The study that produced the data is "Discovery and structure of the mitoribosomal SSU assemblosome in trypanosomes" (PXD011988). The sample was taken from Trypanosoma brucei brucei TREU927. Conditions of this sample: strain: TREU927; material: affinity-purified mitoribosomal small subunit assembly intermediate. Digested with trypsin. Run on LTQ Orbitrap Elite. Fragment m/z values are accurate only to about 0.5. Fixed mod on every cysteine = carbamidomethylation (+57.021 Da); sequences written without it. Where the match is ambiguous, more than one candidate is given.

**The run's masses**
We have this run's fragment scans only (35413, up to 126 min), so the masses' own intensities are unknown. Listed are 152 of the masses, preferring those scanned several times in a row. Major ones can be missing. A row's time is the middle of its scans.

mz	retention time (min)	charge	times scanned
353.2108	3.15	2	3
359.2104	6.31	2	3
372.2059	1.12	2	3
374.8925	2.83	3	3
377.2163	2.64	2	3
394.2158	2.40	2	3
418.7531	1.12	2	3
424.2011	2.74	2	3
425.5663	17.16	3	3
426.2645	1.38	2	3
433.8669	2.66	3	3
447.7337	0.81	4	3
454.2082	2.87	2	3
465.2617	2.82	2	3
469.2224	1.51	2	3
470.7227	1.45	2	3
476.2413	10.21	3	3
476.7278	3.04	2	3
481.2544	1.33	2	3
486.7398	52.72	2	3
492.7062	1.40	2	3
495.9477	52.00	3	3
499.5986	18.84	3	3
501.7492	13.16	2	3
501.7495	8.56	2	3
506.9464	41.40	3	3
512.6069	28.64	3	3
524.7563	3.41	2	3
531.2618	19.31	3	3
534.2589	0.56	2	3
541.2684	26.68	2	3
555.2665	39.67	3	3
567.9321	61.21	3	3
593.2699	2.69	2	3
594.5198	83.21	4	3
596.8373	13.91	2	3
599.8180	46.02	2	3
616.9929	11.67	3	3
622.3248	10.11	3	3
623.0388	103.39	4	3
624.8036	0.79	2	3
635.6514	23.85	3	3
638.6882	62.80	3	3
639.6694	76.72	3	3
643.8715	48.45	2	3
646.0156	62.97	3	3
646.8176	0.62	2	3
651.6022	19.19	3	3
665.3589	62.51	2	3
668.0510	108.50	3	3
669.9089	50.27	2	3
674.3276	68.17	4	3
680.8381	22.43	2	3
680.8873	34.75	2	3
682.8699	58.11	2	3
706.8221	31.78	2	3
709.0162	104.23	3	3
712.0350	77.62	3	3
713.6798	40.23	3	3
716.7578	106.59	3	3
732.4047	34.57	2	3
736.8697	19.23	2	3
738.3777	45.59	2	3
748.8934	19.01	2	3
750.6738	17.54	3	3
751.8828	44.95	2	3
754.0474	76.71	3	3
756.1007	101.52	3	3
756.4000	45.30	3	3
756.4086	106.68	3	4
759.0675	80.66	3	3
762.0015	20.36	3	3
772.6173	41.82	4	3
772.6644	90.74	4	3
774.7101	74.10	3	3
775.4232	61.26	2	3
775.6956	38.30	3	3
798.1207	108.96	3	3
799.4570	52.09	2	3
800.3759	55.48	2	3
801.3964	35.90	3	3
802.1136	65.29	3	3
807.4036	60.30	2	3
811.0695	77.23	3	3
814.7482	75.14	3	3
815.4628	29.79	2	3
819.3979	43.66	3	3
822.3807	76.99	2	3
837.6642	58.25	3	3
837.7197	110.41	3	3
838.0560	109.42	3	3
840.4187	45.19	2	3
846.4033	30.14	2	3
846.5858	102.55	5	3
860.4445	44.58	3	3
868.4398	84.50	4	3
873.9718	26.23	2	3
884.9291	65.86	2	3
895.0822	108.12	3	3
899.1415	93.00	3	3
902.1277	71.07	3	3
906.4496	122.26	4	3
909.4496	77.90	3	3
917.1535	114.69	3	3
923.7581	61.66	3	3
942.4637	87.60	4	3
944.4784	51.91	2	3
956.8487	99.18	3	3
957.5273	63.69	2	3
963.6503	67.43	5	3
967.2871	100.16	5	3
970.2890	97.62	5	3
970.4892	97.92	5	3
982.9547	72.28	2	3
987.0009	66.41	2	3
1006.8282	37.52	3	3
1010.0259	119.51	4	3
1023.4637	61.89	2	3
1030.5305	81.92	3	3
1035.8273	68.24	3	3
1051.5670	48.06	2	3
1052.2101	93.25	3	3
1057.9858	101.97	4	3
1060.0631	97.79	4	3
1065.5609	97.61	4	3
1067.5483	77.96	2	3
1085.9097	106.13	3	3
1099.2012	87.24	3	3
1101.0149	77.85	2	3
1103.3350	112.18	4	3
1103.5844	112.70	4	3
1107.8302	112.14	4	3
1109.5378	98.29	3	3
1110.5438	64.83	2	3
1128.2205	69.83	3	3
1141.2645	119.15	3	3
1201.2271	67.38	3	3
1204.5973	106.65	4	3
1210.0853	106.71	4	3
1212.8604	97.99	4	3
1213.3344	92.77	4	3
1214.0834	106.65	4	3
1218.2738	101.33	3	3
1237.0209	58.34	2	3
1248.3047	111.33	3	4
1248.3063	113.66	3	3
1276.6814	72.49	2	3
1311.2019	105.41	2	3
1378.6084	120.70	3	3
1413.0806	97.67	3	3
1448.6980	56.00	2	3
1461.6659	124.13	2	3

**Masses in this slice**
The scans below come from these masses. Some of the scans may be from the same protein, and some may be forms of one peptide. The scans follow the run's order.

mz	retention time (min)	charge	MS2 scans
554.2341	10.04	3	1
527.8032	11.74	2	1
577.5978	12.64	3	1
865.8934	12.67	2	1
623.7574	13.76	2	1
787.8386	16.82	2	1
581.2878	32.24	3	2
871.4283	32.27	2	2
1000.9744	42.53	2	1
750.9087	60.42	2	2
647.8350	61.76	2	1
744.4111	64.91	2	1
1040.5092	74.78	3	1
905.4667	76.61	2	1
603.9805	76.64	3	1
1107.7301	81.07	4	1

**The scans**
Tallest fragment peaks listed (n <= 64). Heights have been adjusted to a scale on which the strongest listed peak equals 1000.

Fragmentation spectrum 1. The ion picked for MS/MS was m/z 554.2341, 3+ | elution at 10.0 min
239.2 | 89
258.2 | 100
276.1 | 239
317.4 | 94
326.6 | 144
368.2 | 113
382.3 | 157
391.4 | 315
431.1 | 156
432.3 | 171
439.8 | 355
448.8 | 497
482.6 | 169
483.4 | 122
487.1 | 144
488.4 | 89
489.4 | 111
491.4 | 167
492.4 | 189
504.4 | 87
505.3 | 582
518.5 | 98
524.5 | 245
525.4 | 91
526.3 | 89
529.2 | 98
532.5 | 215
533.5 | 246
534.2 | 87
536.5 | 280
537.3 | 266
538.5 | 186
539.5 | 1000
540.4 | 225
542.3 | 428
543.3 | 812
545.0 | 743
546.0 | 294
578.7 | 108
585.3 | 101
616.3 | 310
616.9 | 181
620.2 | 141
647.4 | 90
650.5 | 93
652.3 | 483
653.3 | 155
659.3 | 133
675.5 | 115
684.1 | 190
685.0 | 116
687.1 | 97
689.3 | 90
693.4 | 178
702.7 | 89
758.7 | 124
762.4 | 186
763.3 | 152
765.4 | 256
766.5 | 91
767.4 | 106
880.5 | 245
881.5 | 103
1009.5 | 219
Candidate: HTEHFEDICSEEK
Probability correct: 99%
Lower-ranked matches: nothing close
Annotated peaks: 239.2 b2; 258.2 y2-18; 276.1 y2; 368.2 b3; 391.4 b6^2; 439.8 b7-18^2; 448.8 b7^2; 492.4 y4; 578.7 y9^2; 585.3 b9^2; 647.4 y10^2; 652.3 y5 or b5; 693.4 b11^2; 762.4 y12^2; 765.4 y6; 766.5 y6 isotope; 880.5 y7; 881.5 y7 isotope; 1009.5 y8 or b8

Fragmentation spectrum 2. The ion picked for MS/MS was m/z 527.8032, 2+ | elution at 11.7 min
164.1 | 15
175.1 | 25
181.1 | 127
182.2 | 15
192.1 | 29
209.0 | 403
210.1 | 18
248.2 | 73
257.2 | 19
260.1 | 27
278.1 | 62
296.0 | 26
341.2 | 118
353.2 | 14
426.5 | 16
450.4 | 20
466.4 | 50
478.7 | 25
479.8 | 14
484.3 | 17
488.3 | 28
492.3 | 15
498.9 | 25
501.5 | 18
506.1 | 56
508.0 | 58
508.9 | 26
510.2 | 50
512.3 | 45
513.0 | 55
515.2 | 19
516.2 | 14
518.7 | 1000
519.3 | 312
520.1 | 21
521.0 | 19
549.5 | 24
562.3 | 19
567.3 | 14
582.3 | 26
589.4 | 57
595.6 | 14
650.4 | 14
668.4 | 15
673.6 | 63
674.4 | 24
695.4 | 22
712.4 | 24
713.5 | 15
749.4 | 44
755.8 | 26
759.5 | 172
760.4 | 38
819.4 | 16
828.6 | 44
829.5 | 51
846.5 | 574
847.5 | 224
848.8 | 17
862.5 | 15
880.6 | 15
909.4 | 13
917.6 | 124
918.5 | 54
Candidate: HASGLTTLVR
Probability correct: 99%
Lower-ranked matches: nothing close
Annotated peaks: 175.1 y1; 181.1 a2; 192.1 b2-17; 209.0 b2; 278.1 b3-18; 296.0 b3; 466.4 b5; 488.3 y4; 518.7 p-18^2; 589.4 y5; 759.5 y7; 760.4 y7 isotope; 828.6 y8-18; 829.5 y8-17; 846.5 y8; 847.5 y8 isotope; 917.6 y9; 918.5 y9 isotope

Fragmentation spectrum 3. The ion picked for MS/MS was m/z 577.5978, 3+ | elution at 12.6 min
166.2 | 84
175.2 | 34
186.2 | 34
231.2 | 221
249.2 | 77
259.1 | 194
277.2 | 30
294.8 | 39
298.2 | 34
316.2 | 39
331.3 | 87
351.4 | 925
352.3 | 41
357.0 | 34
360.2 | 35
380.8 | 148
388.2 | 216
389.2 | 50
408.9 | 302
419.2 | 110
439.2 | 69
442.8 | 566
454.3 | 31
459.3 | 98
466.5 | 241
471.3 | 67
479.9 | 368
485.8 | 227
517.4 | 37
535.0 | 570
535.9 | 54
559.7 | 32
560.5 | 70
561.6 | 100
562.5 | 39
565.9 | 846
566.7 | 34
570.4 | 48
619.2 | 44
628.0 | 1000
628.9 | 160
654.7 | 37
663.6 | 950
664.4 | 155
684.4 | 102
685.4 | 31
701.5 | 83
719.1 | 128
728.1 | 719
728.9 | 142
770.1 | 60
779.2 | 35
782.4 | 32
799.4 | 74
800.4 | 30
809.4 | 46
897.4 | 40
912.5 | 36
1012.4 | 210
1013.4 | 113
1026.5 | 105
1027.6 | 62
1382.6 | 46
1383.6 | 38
Candidate: EFEADAHDDIAGERR
Probability correct: 99%
Lower-ranked matches: nothing close
Annotated peaks: 166.2 y2^2; 175.2 y1; 249.2 a2; 259.1 b2-18 or y4^2; 277.2 b2; 294.8 y5^2; 331.3 y2; 351.4 y6^2; 357.0 y9^3; 380.8 y10^3; 388.2 b3-18; 389.2 b3-18 isotope; 408.9 y7^2; 419.2 y11^3; 442.8 y12^3; 459.3 b4-18; 466.5 y8^2; 485.8 y13^3; 517.4 y4; 535.0 y9^2; 561.6 y10-18^2 or y10-17^2; 628.0 y11^2; 663.6 y12^2; 684.4 y6-17; 685.4 y6-17 isotope; 701.5 y6; 719.1 y13-18^2; 728.1 y13^2; 779.2 b14^2; 782.4 b7-18; 799.4 y7-17; 897.4 b8-18; 1012.4 b9-18; 1013.4 b9-18 isotope; 1382.6 b13-18; 1383.6 b13-18 isotope

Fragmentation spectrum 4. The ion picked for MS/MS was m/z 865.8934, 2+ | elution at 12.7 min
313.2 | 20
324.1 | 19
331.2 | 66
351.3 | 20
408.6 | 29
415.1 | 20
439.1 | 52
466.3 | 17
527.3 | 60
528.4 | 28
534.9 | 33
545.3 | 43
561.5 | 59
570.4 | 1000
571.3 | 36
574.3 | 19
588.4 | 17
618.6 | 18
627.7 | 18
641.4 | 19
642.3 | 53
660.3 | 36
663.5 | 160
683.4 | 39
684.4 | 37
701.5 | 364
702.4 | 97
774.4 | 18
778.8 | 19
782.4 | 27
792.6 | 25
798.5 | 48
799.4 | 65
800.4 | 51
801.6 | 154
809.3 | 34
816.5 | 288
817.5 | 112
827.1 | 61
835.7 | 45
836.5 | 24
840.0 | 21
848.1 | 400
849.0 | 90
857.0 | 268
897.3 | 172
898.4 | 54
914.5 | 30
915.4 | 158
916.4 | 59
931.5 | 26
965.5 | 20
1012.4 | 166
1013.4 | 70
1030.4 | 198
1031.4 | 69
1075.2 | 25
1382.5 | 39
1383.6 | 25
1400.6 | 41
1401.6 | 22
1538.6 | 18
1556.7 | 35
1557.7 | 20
Same neutral mass as scan 3, at another charge and at about the same time. Shared peaks include that scan's y2, y6, y9^2 and y12^2.
Candidate: EFEADAHDDIAGERR
Probability correct: 99%
Lower-ranked matches: nothing close
Annotated peaks: 331.2 y2; 534.9 y9^2; 570.4 y10^2; 574.3 b5-18; 588.4 y5; 663.5 y12^2; 683.4 y6-18; 701.5 y6; 702.4 y6 isotope; 782.4 b7-18; 798.5 y7-18; 799.4 y7-17; 800.4 b7; 801.6 y14^2; 816.5 y7; 817.5 y7 isotope; 857.0 p-18^2; 897.3 b8-18; 914.5 y8-17; 915.4 b8; 916.4 b8 isotope; 931.5 y8; 1012.4 b9-18; 1030.4 b9; 1031.4 b9 isotope; 1382.5 b13-18; 1400.6 b13; 1401.6 b13 isotope; 1538.6 b14-18; 1556.7 b14; 1557.7 b14 isotope

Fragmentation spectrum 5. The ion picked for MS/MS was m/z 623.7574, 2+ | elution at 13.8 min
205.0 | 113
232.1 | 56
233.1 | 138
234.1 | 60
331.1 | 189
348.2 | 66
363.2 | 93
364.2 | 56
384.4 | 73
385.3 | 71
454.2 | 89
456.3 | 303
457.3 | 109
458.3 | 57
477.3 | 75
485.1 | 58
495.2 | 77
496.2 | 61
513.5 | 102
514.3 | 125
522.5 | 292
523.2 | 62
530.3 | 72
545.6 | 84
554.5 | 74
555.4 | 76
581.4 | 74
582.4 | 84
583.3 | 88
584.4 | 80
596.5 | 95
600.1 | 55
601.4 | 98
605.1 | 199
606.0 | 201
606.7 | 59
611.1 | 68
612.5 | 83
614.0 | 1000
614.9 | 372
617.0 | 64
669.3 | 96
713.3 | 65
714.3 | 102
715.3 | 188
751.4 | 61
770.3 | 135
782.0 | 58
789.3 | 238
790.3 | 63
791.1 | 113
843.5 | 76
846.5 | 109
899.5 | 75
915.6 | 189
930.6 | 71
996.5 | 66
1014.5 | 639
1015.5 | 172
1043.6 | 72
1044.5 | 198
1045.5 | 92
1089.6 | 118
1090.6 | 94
Candidate: TMDETNTFCK
Probability correct: 99%
Lower-ranked matches: nothing close
Annotated peaks: 205.0 a2; 233.1 b2; 348.2 b3; 454.2 y3; 477.3 b4; 555.4 y4; 669.3 y5; 770.3 y6; 899.5 y7; 996.5 y8-18; 1014.5 y8; 1015.5 y8 isotope

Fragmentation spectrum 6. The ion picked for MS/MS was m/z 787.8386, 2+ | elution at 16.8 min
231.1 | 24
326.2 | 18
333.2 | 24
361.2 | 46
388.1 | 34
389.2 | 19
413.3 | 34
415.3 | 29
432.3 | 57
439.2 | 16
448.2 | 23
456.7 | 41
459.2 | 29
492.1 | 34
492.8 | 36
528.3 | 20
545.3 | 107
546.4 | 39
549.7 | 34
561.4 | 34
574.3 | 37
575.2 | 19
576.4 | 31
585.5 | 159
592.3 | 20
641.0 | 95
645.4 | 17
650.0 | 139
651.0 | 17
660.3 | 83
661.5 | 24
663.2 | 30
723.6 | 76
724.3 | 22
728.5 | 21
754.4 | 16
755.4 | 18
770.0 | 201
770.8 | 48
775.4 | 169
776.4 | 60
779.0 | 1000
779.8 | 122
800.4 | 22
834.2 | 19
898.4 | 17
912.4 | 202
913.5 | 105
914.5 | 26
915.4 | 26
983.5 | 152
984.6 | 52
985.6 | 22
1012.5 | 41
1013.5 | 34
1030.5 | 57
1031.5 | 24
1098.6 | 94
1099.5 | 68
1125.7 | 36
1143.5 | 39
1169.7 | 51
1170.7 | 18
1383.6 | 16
Against scan 3, this peptide measures about 156.11 Da lighter. Moved by the same mass, divided by the ion's charge: scan 3's y4 to 361.2 (y3 here), y6 to 545.3 (y5 here), y9^2 to 456.7 (y8^2 here), y12^2 to 585.5 (y11^2 here), y13^2 to 650.0 (y12^2 here).
Candidate: EFEADAHDDIAGER
Probability correct: 99%
Lower-ranked matches: nothing close
Annotated peaks: 361.2 y3; 415.3 y4-17; 432.3 y4; 456.7 y8^2; 459.2 b4-18; 528.3 y5-17; 545.3 y5; 546.4 y5 isotope; 574.3 b5-18; 576.4 y11-18^2; 585.5 y11^2; 592.3 b5; 641.0 y12-18^2; 645.4 b6-18; 650.0 y12^2; 660.3 y6; 661.5 y6 isotope; 663.2 b6; 723.6 y13^2; 775.4 y7; 776.4 y7 isotope; 779.0 p-18^2; 800.4 b7; 912.4 y8; 913.5 y8 isotope; 915.4 b8; 983.5 y9; 984.6 y9 isotope; 1012.5 b9-18; 1030.5 b9; 1031.5 b9 isotope; 1098.6 y10; 1099.5 y10 isotope; 1143.5 b10; 1169.7 y11; 1170.7 y11 isotope

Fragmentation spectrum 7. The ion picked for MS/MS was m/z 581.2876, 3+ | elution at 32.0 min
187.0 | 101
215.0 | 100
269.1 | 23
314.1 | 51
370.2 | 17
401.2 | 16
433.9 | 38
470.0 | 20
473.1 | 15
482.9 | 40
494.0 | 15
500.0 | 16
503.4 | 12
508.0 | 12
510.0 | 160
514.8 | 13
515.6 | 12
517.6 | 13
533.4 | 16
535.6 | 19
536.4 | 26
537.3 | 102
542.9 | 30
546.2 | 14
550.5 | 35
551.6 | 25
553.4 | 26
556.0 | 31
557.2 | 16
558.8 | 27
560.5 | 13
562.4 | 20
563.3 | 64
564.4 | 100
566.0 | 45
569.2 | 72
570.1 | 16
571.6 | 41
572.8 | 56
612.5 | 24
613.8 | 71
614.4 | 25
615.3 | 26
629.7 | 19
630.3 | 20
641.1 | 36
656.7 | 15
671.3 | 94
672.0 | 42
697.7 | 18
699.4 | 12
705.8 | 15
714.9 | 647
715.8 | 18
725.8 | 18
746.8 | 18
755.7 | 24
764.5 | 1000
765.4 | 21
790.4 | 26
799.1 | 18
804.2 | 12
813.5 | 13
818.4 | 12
Candidate: DVVSDVYPQALHNER
Probability correct: 99%
Lower-ranked matches: nothing close
Annotated peaks: 187.0 a2; 215.0 b2; 314.1 b3; 482.9 y8^2; 510.0 y13^3; 564.4 y9^2; 613.8 y10^2; 615.3 b6; 671.3 y11^2; 714.9 y12^2; 764.5 y13^2

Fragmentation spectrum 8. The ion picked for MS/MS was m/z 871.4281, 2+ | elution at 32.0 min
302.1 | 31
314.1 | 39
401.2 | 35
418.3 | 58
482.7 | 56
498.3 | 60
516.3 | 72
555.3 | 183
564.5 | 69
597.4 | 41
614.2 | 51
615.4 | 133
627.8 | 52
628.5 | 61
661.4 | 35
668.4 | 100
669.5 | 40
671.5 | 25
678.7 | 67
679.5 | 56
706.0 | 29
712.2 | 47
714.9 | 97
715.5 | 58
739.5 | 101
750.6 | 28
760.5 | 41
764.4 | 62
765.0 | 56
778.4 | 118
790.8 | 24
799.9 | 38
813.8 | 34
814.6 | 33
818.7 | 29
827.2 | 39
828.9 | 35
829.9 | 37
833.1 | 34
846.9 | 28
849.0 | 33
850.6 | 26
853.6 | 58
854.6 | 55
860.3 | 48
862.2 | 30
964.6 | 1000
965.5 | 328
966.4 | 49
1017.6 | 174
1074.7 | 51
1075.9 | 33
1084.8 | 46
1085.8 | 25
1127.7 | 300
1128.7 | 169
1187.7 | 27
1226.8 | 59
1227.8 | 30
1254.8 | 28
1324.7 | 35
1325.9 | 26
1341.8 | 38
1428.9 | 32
The same neutral mass as scan 7, in a different charge state and at about the same time. Shared peaks include scan 7's b3, b6, y9^2, y11^2 and y12^2.
Candidate: DVVSDVYPQALHNER
Probability correct: 99%
Lower-ranked matches: nothing close
Annotated peaks: 314.1 b3; 418.3 y3; 498.3 b5-18; 516.3 b5; 555.3 y4; 564.5 y9^2; 597.4 b6-18; 615.4 b6; 668.4 y5; 669.5 y5 isotope; 671.5 y11^2; 714.9 y12^2; 739.5 y6; 760.5 b7-18; 778.4 b7; 964.6 y8; 965.5 y8 isotope; 1074.7 b10; 1127.7 y9; 1128.7 y9 isotope; 1187.7 b11; 1226.8 y10; 1227.8 y10 isotope; 1341.8 y11; 1428.9 y12

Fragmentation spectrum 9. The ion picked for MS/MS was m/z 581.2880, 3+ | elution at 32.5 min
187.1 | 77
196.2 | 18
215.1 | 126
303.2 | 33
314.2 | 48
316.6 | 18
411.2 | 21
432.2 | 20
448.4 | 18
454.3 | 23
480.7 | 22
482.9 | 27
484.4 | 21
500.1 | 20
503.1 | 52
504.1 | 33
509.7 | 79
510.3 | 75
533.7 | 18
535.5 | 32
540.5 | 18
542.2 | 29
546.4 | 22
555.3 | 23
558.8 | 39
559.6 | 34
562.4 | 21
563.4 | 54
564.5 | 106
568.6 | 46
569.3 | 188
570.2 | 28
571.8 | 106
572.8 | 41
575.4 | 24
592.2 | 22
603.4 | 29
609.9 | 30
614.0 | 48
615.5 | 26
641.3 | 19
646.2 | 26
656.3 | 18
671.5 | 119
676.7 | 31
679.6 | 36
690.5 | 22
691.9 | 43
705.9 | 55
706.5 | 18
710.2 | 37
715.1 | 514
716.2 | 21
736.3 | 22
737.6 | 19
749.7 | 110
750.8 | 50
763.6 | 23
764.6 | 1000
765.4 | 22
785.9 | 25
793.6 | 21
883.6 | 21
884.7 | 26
Same neutral mass as scan 8, at another charge and at about the same time. Shared peaks include that scan's b3, y4, y9^2, y11^2 and y12^2.
Candidate: DVVSDVYPQALHNER
Probability correct: 99%
Lower-ranked matches: nothing close
Annotated peaks: 187.1 a2; 215.1 b2; 314.2 b3; 482.9 y8^2; 555.3 y4; 564.5 y9^2; 671.5 y11^2; 715.1 y12^2; 764.6 y13^2

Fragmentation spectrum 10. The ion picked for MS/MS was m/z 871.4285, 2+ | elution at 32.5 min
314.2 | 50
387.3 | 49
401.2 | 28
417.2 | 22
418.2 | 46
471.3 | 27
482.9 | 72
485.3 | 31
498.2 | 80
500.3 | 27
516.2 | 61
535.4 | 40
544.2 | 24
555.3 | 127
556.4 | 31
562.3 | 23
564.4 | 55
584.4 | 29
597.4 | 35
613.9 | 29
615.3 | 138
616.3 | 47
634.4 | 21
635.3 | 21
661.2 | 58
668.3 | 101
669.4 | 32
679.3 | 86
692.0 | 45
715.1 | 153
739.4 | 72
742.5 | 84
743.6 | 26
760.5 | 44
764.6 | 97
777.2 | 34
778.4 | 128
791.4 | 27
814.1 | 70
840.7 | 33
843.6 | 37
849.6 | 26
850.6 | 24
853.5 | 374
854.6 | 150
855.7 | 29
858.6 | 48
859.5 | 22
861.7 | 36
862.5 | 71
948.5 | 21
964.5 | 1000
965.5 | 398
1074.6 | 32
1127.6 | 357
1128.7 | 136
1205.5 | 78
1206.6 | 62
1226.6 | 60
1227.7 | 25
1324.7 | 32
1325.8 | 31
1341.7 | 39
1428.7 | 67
The same neutral mass as scan 9, at another charge and at about the same time. Recurring here: scan 9's b3, y4, y8^2, y9^2, y12^2 and y13^2.
Candidate: DVVSDVYPQALHNER
Probability correct: 99%
Lower-ranked matches: nothing close
Annotated peaks: 314.2 b3; 418.2 y3; 482.9 y8^2; 498.2 b5-18; 516.2 b5; 555.3 y4; 556.4 y4 isotope; 564.4 y9^2; 597.4 b6-18; 613.9 y10^2; 615.3 b6; 616.3 b6 isotope; 668.3 y5; 669.4 y5 isotope; 715.1 y12^2; 739.4 y6; 760.5 b7-18; 764.6 y13^2; 778.4 b7; 814.1 y14^2; 862.5 p-18^2; 964.5 y8; 965.5 y8 isotope; 1074.6 b10; 1127.6 y9; 1128.7 y9 isotope; 1226.6 y10; 1227.7 y10 isotope; 1324.7 b12; 1325.8 b12 isotope; 1341.7 y11; 1428.7 y12

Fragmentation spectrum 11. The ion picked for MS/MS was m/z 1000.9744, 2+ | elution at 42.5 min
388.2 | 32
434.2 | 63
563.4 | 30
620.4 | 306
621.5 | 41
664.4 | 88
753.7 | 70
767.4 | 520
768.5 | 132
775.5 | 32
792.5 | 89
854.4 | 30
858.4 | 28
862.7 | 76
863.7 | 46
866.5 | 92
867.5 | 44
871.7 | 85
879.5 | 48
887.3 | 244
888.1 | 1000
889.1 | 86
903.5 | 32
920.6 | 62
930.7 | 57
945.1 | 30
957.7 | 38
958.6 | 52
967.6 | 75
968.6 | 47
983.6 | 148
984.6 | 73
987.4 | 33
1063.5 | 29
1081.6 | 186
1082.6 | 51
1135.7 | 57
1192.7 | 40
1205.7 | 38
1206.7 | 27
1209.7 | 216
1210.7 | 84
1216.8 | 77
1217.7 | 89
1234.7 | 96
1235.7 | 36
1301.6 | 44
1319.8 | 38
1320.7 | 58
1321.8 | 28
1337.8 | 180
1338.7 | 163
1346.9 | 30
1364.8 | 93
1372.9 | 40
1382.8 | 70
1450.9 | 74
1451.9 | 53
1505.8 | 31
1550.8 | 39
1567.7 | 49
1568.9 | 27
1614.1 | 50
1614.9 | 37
Candidate: MQQYLQQNTVFGEQMR
Probability correct: 90%
Lower-ranked matches: nothing close
Annotated peaks: 388.2 b3; 434.2 y3; 563.4 y4; 620.4 y5; 621.5 y5 isotope; 664.4 b5; 767.4 y6; 768.5 y6 isotope; 775.5 b6-17; 792.5 b6; 866.5 y7; 867.5 y7 isotope; 871.7 y14^2; 903.5 b7-17; 920.6 b7; 967.6 y8; 968.6 y8 isotope; 1081.6 y9; 1082.6 y9 isotope; 1135.7 b9; 1192.7 y10-17; 1209.7 y10; 1210.7 y10 isotope; 1216.8 b10-18; 1217.7 b10-17; 1234.7 b10; 1235.7 b10 isotope; 1319.8 y11-18; 1320.7 y11-17; 1321.8 y11-17 isotope; 1337.8 y11; 1338.7 y11 isotope; 1364.8 b11-17; 1450.9 y12; 1451.9 y12 isotope; 1550.8 b13-17; 1567.7 b13; 1568.9 b13 isotope

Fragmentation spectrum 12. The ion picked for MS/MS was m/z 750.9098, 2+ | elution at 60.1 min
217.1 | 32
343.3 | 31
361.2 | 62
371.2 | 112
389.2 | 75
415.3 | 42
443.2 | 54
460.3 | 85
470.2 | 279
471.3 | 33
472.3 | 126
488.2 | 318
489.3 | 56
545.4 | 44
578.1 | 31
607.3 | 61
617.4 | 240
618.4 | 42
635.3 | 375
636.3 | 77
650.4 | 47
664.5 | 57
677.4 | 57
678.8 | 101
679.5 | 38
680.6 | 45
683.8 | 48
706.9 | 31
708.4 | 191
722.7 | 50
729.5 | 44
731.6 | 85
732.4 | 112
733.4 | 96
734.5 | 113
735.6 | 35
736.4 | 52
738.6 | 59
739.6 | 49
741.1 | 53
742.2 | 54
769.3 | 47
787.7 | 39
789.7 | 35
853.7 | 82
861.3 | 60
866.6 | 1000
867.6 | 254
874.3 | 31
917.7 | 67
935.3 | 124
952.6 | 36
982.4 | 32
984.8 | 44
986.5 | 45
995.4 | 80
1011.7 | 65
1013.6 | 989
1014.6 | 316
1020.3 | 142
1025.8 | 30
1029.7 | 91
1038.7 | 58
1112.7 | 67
Candidate: SGPFVFPPSLPEVK
Probability correct: 99%
Lower-ranked matches: nothing close
Annotated peaks: 361.2 a4; 371.2 b4-18; 389.2 b4; 460.3 a5; 470.2 b5-18; 471.3 b5-18 isotope; 472.3 y4; 488.2 b5; 489.3 b5 isotope; 607.3 a6; 617.4 b6-18; 618.4 b6-18 isotope; 635.3 b6; 636.3 b6 isotope; 678.8 y12^2; 732.4 b7; 866.6 y8; 867.6 y8 isotope; 1013.6 y9; 1014.6 y9 isotope; 1029.7 b10; 1112.7 y10

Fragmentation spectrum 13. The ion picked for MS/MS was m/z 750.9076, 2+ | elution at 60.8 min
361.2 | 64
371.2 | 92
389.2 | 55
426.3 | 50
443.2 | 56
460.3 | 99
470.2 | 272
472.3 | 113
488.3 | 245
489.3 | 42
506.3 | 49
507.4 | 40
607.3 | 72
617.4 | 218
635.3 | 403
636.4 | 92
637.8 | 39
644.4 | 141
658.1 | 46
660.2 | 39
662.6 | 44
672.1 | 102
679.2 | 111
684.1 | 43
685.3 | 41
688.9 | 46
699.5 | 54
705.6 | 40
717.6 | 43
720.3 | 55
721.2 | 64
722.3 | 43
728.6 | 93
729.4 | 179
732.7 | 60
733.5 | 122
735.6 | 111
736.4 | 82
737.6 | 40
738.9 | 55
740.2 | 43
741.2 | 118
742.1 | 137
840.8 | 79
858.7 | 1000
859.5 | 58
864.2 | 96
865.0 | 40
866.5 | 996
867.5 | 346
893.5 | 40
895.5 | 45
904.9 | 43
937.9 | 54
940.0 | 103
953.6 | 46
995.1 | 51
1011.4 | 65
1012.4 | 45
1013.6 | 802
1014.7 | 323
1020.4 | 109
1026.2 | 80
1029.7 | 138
Same precursor as scan 12. Recurring here: that scan's b4, b5, b6, y4, y8 and y9.
Candidate: SGPFVFPPSLPEVK
Probability correct: 99%
Lower-ranked matches: nothing close
Annotated peaks: 361.2 a4; 371.2 b4-18; 389.2 b4; 460.3 a5; 470.2 b5-18; 472.3 y4; 488.3 b5; 489.3 b5 isotope; 607.3 a6; 617.4 b6-18; 635.3 b6; 636.4 b6 isotope; 742.1 p-18^2; 866.5 y8; 867.5 y8 isotope; 1011.4 b10-18; 1012.4 b10-18 isotope; 1013.6 y9; 1014.7 y9 isotope

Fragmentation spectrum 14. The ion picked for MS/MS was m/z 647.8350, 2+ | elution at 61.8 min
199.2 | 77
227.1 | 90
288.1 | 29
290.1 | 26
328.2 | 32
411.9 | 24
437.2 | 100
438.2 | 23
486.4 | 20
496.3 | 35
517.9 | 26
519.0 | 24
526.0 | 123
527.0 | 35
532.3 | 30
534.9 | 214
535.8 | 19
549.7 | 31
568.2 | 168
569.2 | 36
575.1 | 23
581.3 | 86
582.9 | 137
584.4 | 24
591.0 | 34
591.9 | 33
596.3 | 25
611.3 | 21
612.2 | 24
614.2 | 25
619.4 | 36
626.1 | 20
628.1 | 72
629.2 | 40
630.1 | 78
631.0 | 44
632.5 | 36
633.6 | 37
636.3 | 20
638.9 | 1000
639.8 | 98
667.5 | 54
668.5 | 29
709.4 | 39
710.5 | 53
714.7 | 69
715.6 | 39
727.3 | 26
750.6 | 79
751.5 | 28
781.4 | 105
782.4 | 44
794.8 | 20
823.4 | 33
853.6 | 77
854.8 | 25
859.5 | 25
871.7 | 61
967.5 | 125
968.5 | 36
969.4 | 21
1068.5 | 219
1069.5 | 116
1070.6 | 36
Candidate: LLTWNVMFDR
Probability correct: 99%
Lower-ranked matches: nothing close
Annotated peaks: 199.2 a2; 227.1 b2; 290.1 y2; 328.2 b3; 437.2 y3; 438.2 y3 isotope; 486.4 a4; 496.3 b4-18; 526.0 y8-18^2; 534.9 y8^2; 568.2 y4; 569.2 y4 isotope; 611.3 b5-17; 638.9 p-18^2; 667.5 y5; 668.5 y5 isotope; 709.4 b6-18; 710.5 b6-17; 727.3 b6; 781.4 y6; 782.4 y6 isotope; 967.5 y7; 968.5 y7 isotope; 1068.5 y8; 1069.5 y8 isotope

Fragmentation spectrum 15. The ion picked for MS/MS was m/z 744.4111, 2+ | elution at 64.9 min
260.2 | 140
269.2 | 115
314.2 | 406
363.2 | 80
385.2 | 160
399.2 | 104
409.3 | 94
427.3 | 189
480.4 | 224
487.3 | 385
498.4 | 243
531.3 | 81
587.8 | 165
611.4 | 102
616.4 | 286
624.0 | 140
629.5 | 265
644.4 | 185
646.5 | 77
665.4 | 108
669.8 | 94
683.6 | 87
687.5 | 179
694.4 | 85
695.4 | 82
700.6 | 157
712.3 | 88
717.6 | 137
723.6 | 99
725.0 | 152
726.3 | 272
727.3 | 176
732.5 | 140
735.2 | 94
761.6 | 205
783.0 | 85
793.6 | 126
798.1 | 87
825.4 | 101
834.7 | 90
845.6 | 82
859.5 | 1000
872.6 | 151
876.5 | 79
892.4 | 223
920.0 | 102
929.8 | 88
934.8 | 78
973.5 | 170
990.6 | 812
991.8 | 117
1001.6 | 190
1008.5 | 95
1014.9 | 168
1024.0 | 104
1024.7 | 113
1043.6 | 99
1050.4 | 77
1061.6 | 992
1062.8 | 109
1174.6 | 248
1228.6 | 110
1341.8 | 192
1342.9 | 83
Candidate: SLLIAMDGAENLLK
Probability correct: 99%
Lower-ranked matches: nothing close
Annotated peaks: 260.2 y2; 314.2 b3; 409.3 b4-18; 427.3 b4; 480.4 b5-18; 487.3 y4; 498.4 b5; 587.8 y11^2; 611.4 b6-18; 616.4 y5; 629.5 b6; 644.4 y12^2; 687.5 y6; 859.5 y8; 872.6 b9; 990.6 y9; 991.8 y9 isotope; 1001.6 b10; 1043.6 y10-18; 1061.6 y10; 1174.6 y11; 1228.6 b12; 1341.8 b13; 1342.9 b13 isotope

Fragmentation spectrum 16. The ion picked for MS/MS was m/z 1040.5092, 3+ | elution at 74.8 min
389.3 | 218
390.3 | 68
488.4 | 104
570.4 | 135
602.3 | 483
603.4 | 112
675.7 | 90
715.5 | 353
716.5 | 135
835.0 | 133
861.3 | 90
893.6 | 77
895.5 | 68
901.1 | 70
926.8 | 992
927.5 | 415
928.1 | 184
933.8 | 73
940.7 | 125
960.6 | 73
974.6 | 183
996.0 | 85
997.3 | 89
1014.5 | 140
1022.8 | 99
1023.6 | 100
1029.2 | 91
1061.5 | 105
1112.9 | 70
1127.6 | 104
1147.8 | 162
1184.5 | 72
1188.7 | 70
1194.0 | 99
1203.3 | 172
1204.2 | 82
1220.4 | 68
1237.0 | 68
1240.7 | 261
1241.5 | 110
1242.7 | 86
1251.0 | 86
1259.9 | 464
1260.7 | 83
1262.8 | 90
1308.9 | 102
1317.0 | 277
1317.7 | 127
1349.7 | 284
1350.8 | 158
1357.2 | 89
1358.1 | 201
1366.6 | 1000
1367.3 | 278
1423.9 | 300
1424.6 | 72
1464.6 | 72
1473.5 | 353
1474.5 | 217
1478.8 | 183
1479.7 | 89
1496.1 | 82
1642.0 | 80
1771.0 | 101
Candidate: unknown

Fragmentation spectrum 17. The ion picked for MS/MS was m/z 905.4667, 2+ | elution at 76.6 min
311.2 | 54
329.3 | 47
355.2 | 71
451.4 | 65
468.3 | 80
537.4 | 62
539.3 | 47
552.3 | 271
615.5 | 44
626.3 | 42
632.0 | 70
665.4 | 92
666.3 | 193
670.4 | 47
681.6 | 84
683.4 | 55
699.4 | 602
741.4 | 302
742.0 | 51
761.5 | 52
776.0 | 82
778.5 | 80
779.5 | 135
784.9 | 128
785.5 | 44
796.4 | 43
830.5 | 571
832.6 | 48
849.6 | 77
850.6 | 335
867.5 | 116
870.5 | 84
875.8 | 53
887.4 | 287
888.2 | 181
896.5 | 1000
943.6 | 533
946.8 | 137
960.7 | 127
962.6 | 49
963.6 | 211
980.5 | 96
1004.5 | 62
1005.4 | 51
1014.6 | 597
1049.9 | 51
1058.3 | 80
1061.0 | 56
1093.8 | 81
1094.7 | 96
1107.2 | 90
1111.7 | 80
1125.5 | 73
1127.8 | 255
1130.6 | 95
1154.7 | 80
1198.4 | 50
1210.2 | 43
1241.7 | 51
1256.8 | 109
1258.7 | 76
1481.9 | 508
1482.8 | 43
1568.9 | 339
Candidate: QLSPQELALMFTFER
Probability correct: 99%
Lower-ranked matches: nothing close
Annotated peaks: 311.2 b3-18; 329.3 b3; 451.4 y3; 537.4 b5-17; 552.3 y4; 665.4 b6-18; 666.3 b6-17; 683.4 b6; 699.4 y5; 741.4 y12^2; 776.0 y13-18^2; 778.5 b7-18; 779.5 b7-17; 784.9 y13^2; 796.4 b7; 830.5 y6; 832.6 y14-18^2; 849.6 b8-18; 850.6 b8-17; 867.5 b8; 896.5 p-18^2; 943.6 y7; 962.6 b9-18; 963.6 b9-17; 980.5 b9; 1014.6 y8; 1093.8 b10-18; 1094.7 b10-17; 1111.7 b10; 1127.8 y9; 1241.7 b11-17; 1256.8 y10; 1258.7 b11; 1481.9 y12; 1482.8 y12 isotope; 1568.9 y13

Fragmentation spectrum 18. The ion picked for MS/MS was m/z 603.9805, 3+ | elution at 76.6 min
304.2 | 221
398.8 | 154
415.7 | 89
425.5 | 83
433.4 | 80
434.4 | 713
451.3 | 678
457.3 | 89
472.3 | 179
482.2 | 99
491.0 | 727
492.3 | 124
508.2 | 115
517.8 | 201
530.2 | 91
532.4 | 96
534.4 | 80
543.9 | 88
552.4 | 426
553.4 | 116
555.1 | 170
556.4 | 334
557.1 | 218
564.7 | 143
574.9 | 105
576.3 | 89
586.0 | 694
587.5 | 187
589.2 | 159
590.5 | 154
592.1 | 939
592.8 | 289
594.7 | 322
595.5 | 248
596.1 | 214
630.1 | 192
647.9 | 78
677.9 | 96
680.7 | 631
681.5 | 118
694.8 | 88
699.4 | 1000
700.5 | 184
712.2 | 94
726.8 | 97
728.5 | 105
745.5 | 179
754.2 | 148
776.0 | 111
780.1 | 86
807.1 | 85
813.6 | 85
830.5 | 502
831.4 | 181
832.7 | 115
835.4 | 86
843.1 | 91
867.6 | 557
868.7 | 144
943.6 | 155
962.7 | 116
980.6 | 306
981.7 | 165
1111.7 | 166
The same neutral mass as scan 17, at another charge and at about the same time. Shared peaks include scan 17's b8, b9, b10, y3, y4, y5, y6 and y7.
Candidate: QLSPQELALMFTFER
Probability correct: 99%
Lower-ranked matches: nothing close
Annotated peaks: 304.2 y2; 398.8 b7^2; 434.4 b8^2; 451.3 y3; 472.3 y7^2; 491.0 b9^2; 534.4 y4-18; 552.4 y4; 553.4 y4 isotope; 556.4 b10^2; 564.7 y9^2; 630.1 b11^2; 680.7 b12^2; 699.4 y5; 700.5 y5 isotope; 754.2 b13^2; 830.5 y6; 831.4 y6 isotope; 867.6 b8; 868.7 b8 isotope; 943.6 y7; 962.7 b9-18; 980.6 b9; 981.7 b9 isotope; 1111.7 b10

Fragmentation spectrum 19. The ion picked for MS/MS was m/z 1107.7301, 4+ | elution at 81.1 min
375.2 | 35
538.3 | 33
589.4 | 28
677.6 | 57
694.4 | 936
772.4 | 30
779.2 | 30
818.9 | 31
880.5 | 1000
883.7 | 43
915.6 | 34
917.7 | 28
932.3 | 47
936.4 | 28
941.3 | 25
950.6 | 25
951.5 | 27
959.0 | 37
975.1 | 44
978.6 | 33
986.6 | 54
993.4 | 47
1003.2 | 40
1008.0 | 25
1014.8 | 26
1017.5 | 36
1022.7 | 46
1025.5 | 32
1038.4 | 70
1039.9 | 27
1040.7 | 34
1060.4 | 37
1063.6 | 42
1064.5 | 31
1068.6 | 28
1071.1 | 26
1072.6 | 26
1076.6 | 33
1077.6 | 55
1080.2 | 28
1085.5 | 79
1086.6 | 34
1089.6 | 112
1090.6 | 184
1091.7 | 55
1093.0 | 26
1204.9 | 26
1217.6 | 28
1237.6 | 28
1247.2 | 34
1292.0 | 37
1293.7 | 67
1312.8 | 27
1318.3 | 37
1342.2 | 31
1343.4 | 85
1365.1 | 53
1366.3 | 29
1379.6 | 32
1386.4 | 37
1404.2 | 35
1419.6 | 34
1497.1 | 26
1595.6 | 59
Candidate: none found

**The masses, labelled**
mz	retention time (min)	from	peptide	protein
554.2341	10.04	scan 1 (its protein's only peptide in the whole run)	HTEHFEDICSEEK	Tb04.1D20.170 (rests on one peptide)
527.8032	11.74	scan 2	HASGLTTLVR	Uncharacterized protein (Q383J4)
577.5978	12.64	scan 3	EFEADAHDDIAGERR	Uncharacterized protein (Q383J4)
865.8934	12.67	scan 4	EFEADAHDDIAGERR	Uncharacterized protein (Q383J4)
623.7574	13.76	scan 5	TMDETNTFCK	Tb07.27M11.120
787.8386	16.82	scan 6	EFEADAHDDIAGER	Uncharacterized protein (Q383J4)
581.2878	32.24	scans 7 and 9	DVVSDVYPQALHNER	Uncharacterized protein (Q383J4)
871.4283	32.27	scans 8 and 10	DVVSDVYPQALHNER	Uncharacterized protein (Q383J4)
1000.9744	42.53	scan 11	MQQYLQQNTVFGEQMR	Transmembrane protein (Q387C5)
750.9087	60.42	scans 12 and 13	SGPFVFPPSLPEVK	Uncharacterized protein (Q383J4)
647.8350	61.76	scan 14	LLTWNVMFDR	Tb07.27M11.120
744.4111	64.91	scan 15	SLLIAMDGAENLLK	Tb07.27M11.120
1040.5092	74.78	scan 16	not assigned	-
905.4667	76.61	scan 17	QLSPQELALMFTFER	Uncharacterized protein (Q383J4)
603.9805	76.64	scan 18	QLSPQELALMFTFER	Uncharacterized protein (Q383J4)
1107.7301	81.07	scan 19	not assigned	-

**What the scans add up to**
- Scans 2, 3, 4, 6, 7, 8, 9, 10, 12, 13, 17 and 18: 6 peptides of Uncharacterized protein (Tb11.01.2620, Q383J4). These scans cover residues 318-332, 350-373, 376-390 and 403-417 of its 419 residues.
- Scans 5, 14 and 15: 3 peptides of RNA-editing complex protein MP100 (Tb07.27M11.120, Q57WU3). These scans cover residues 86-99, 620-629 and 821-830 of its 894 residues.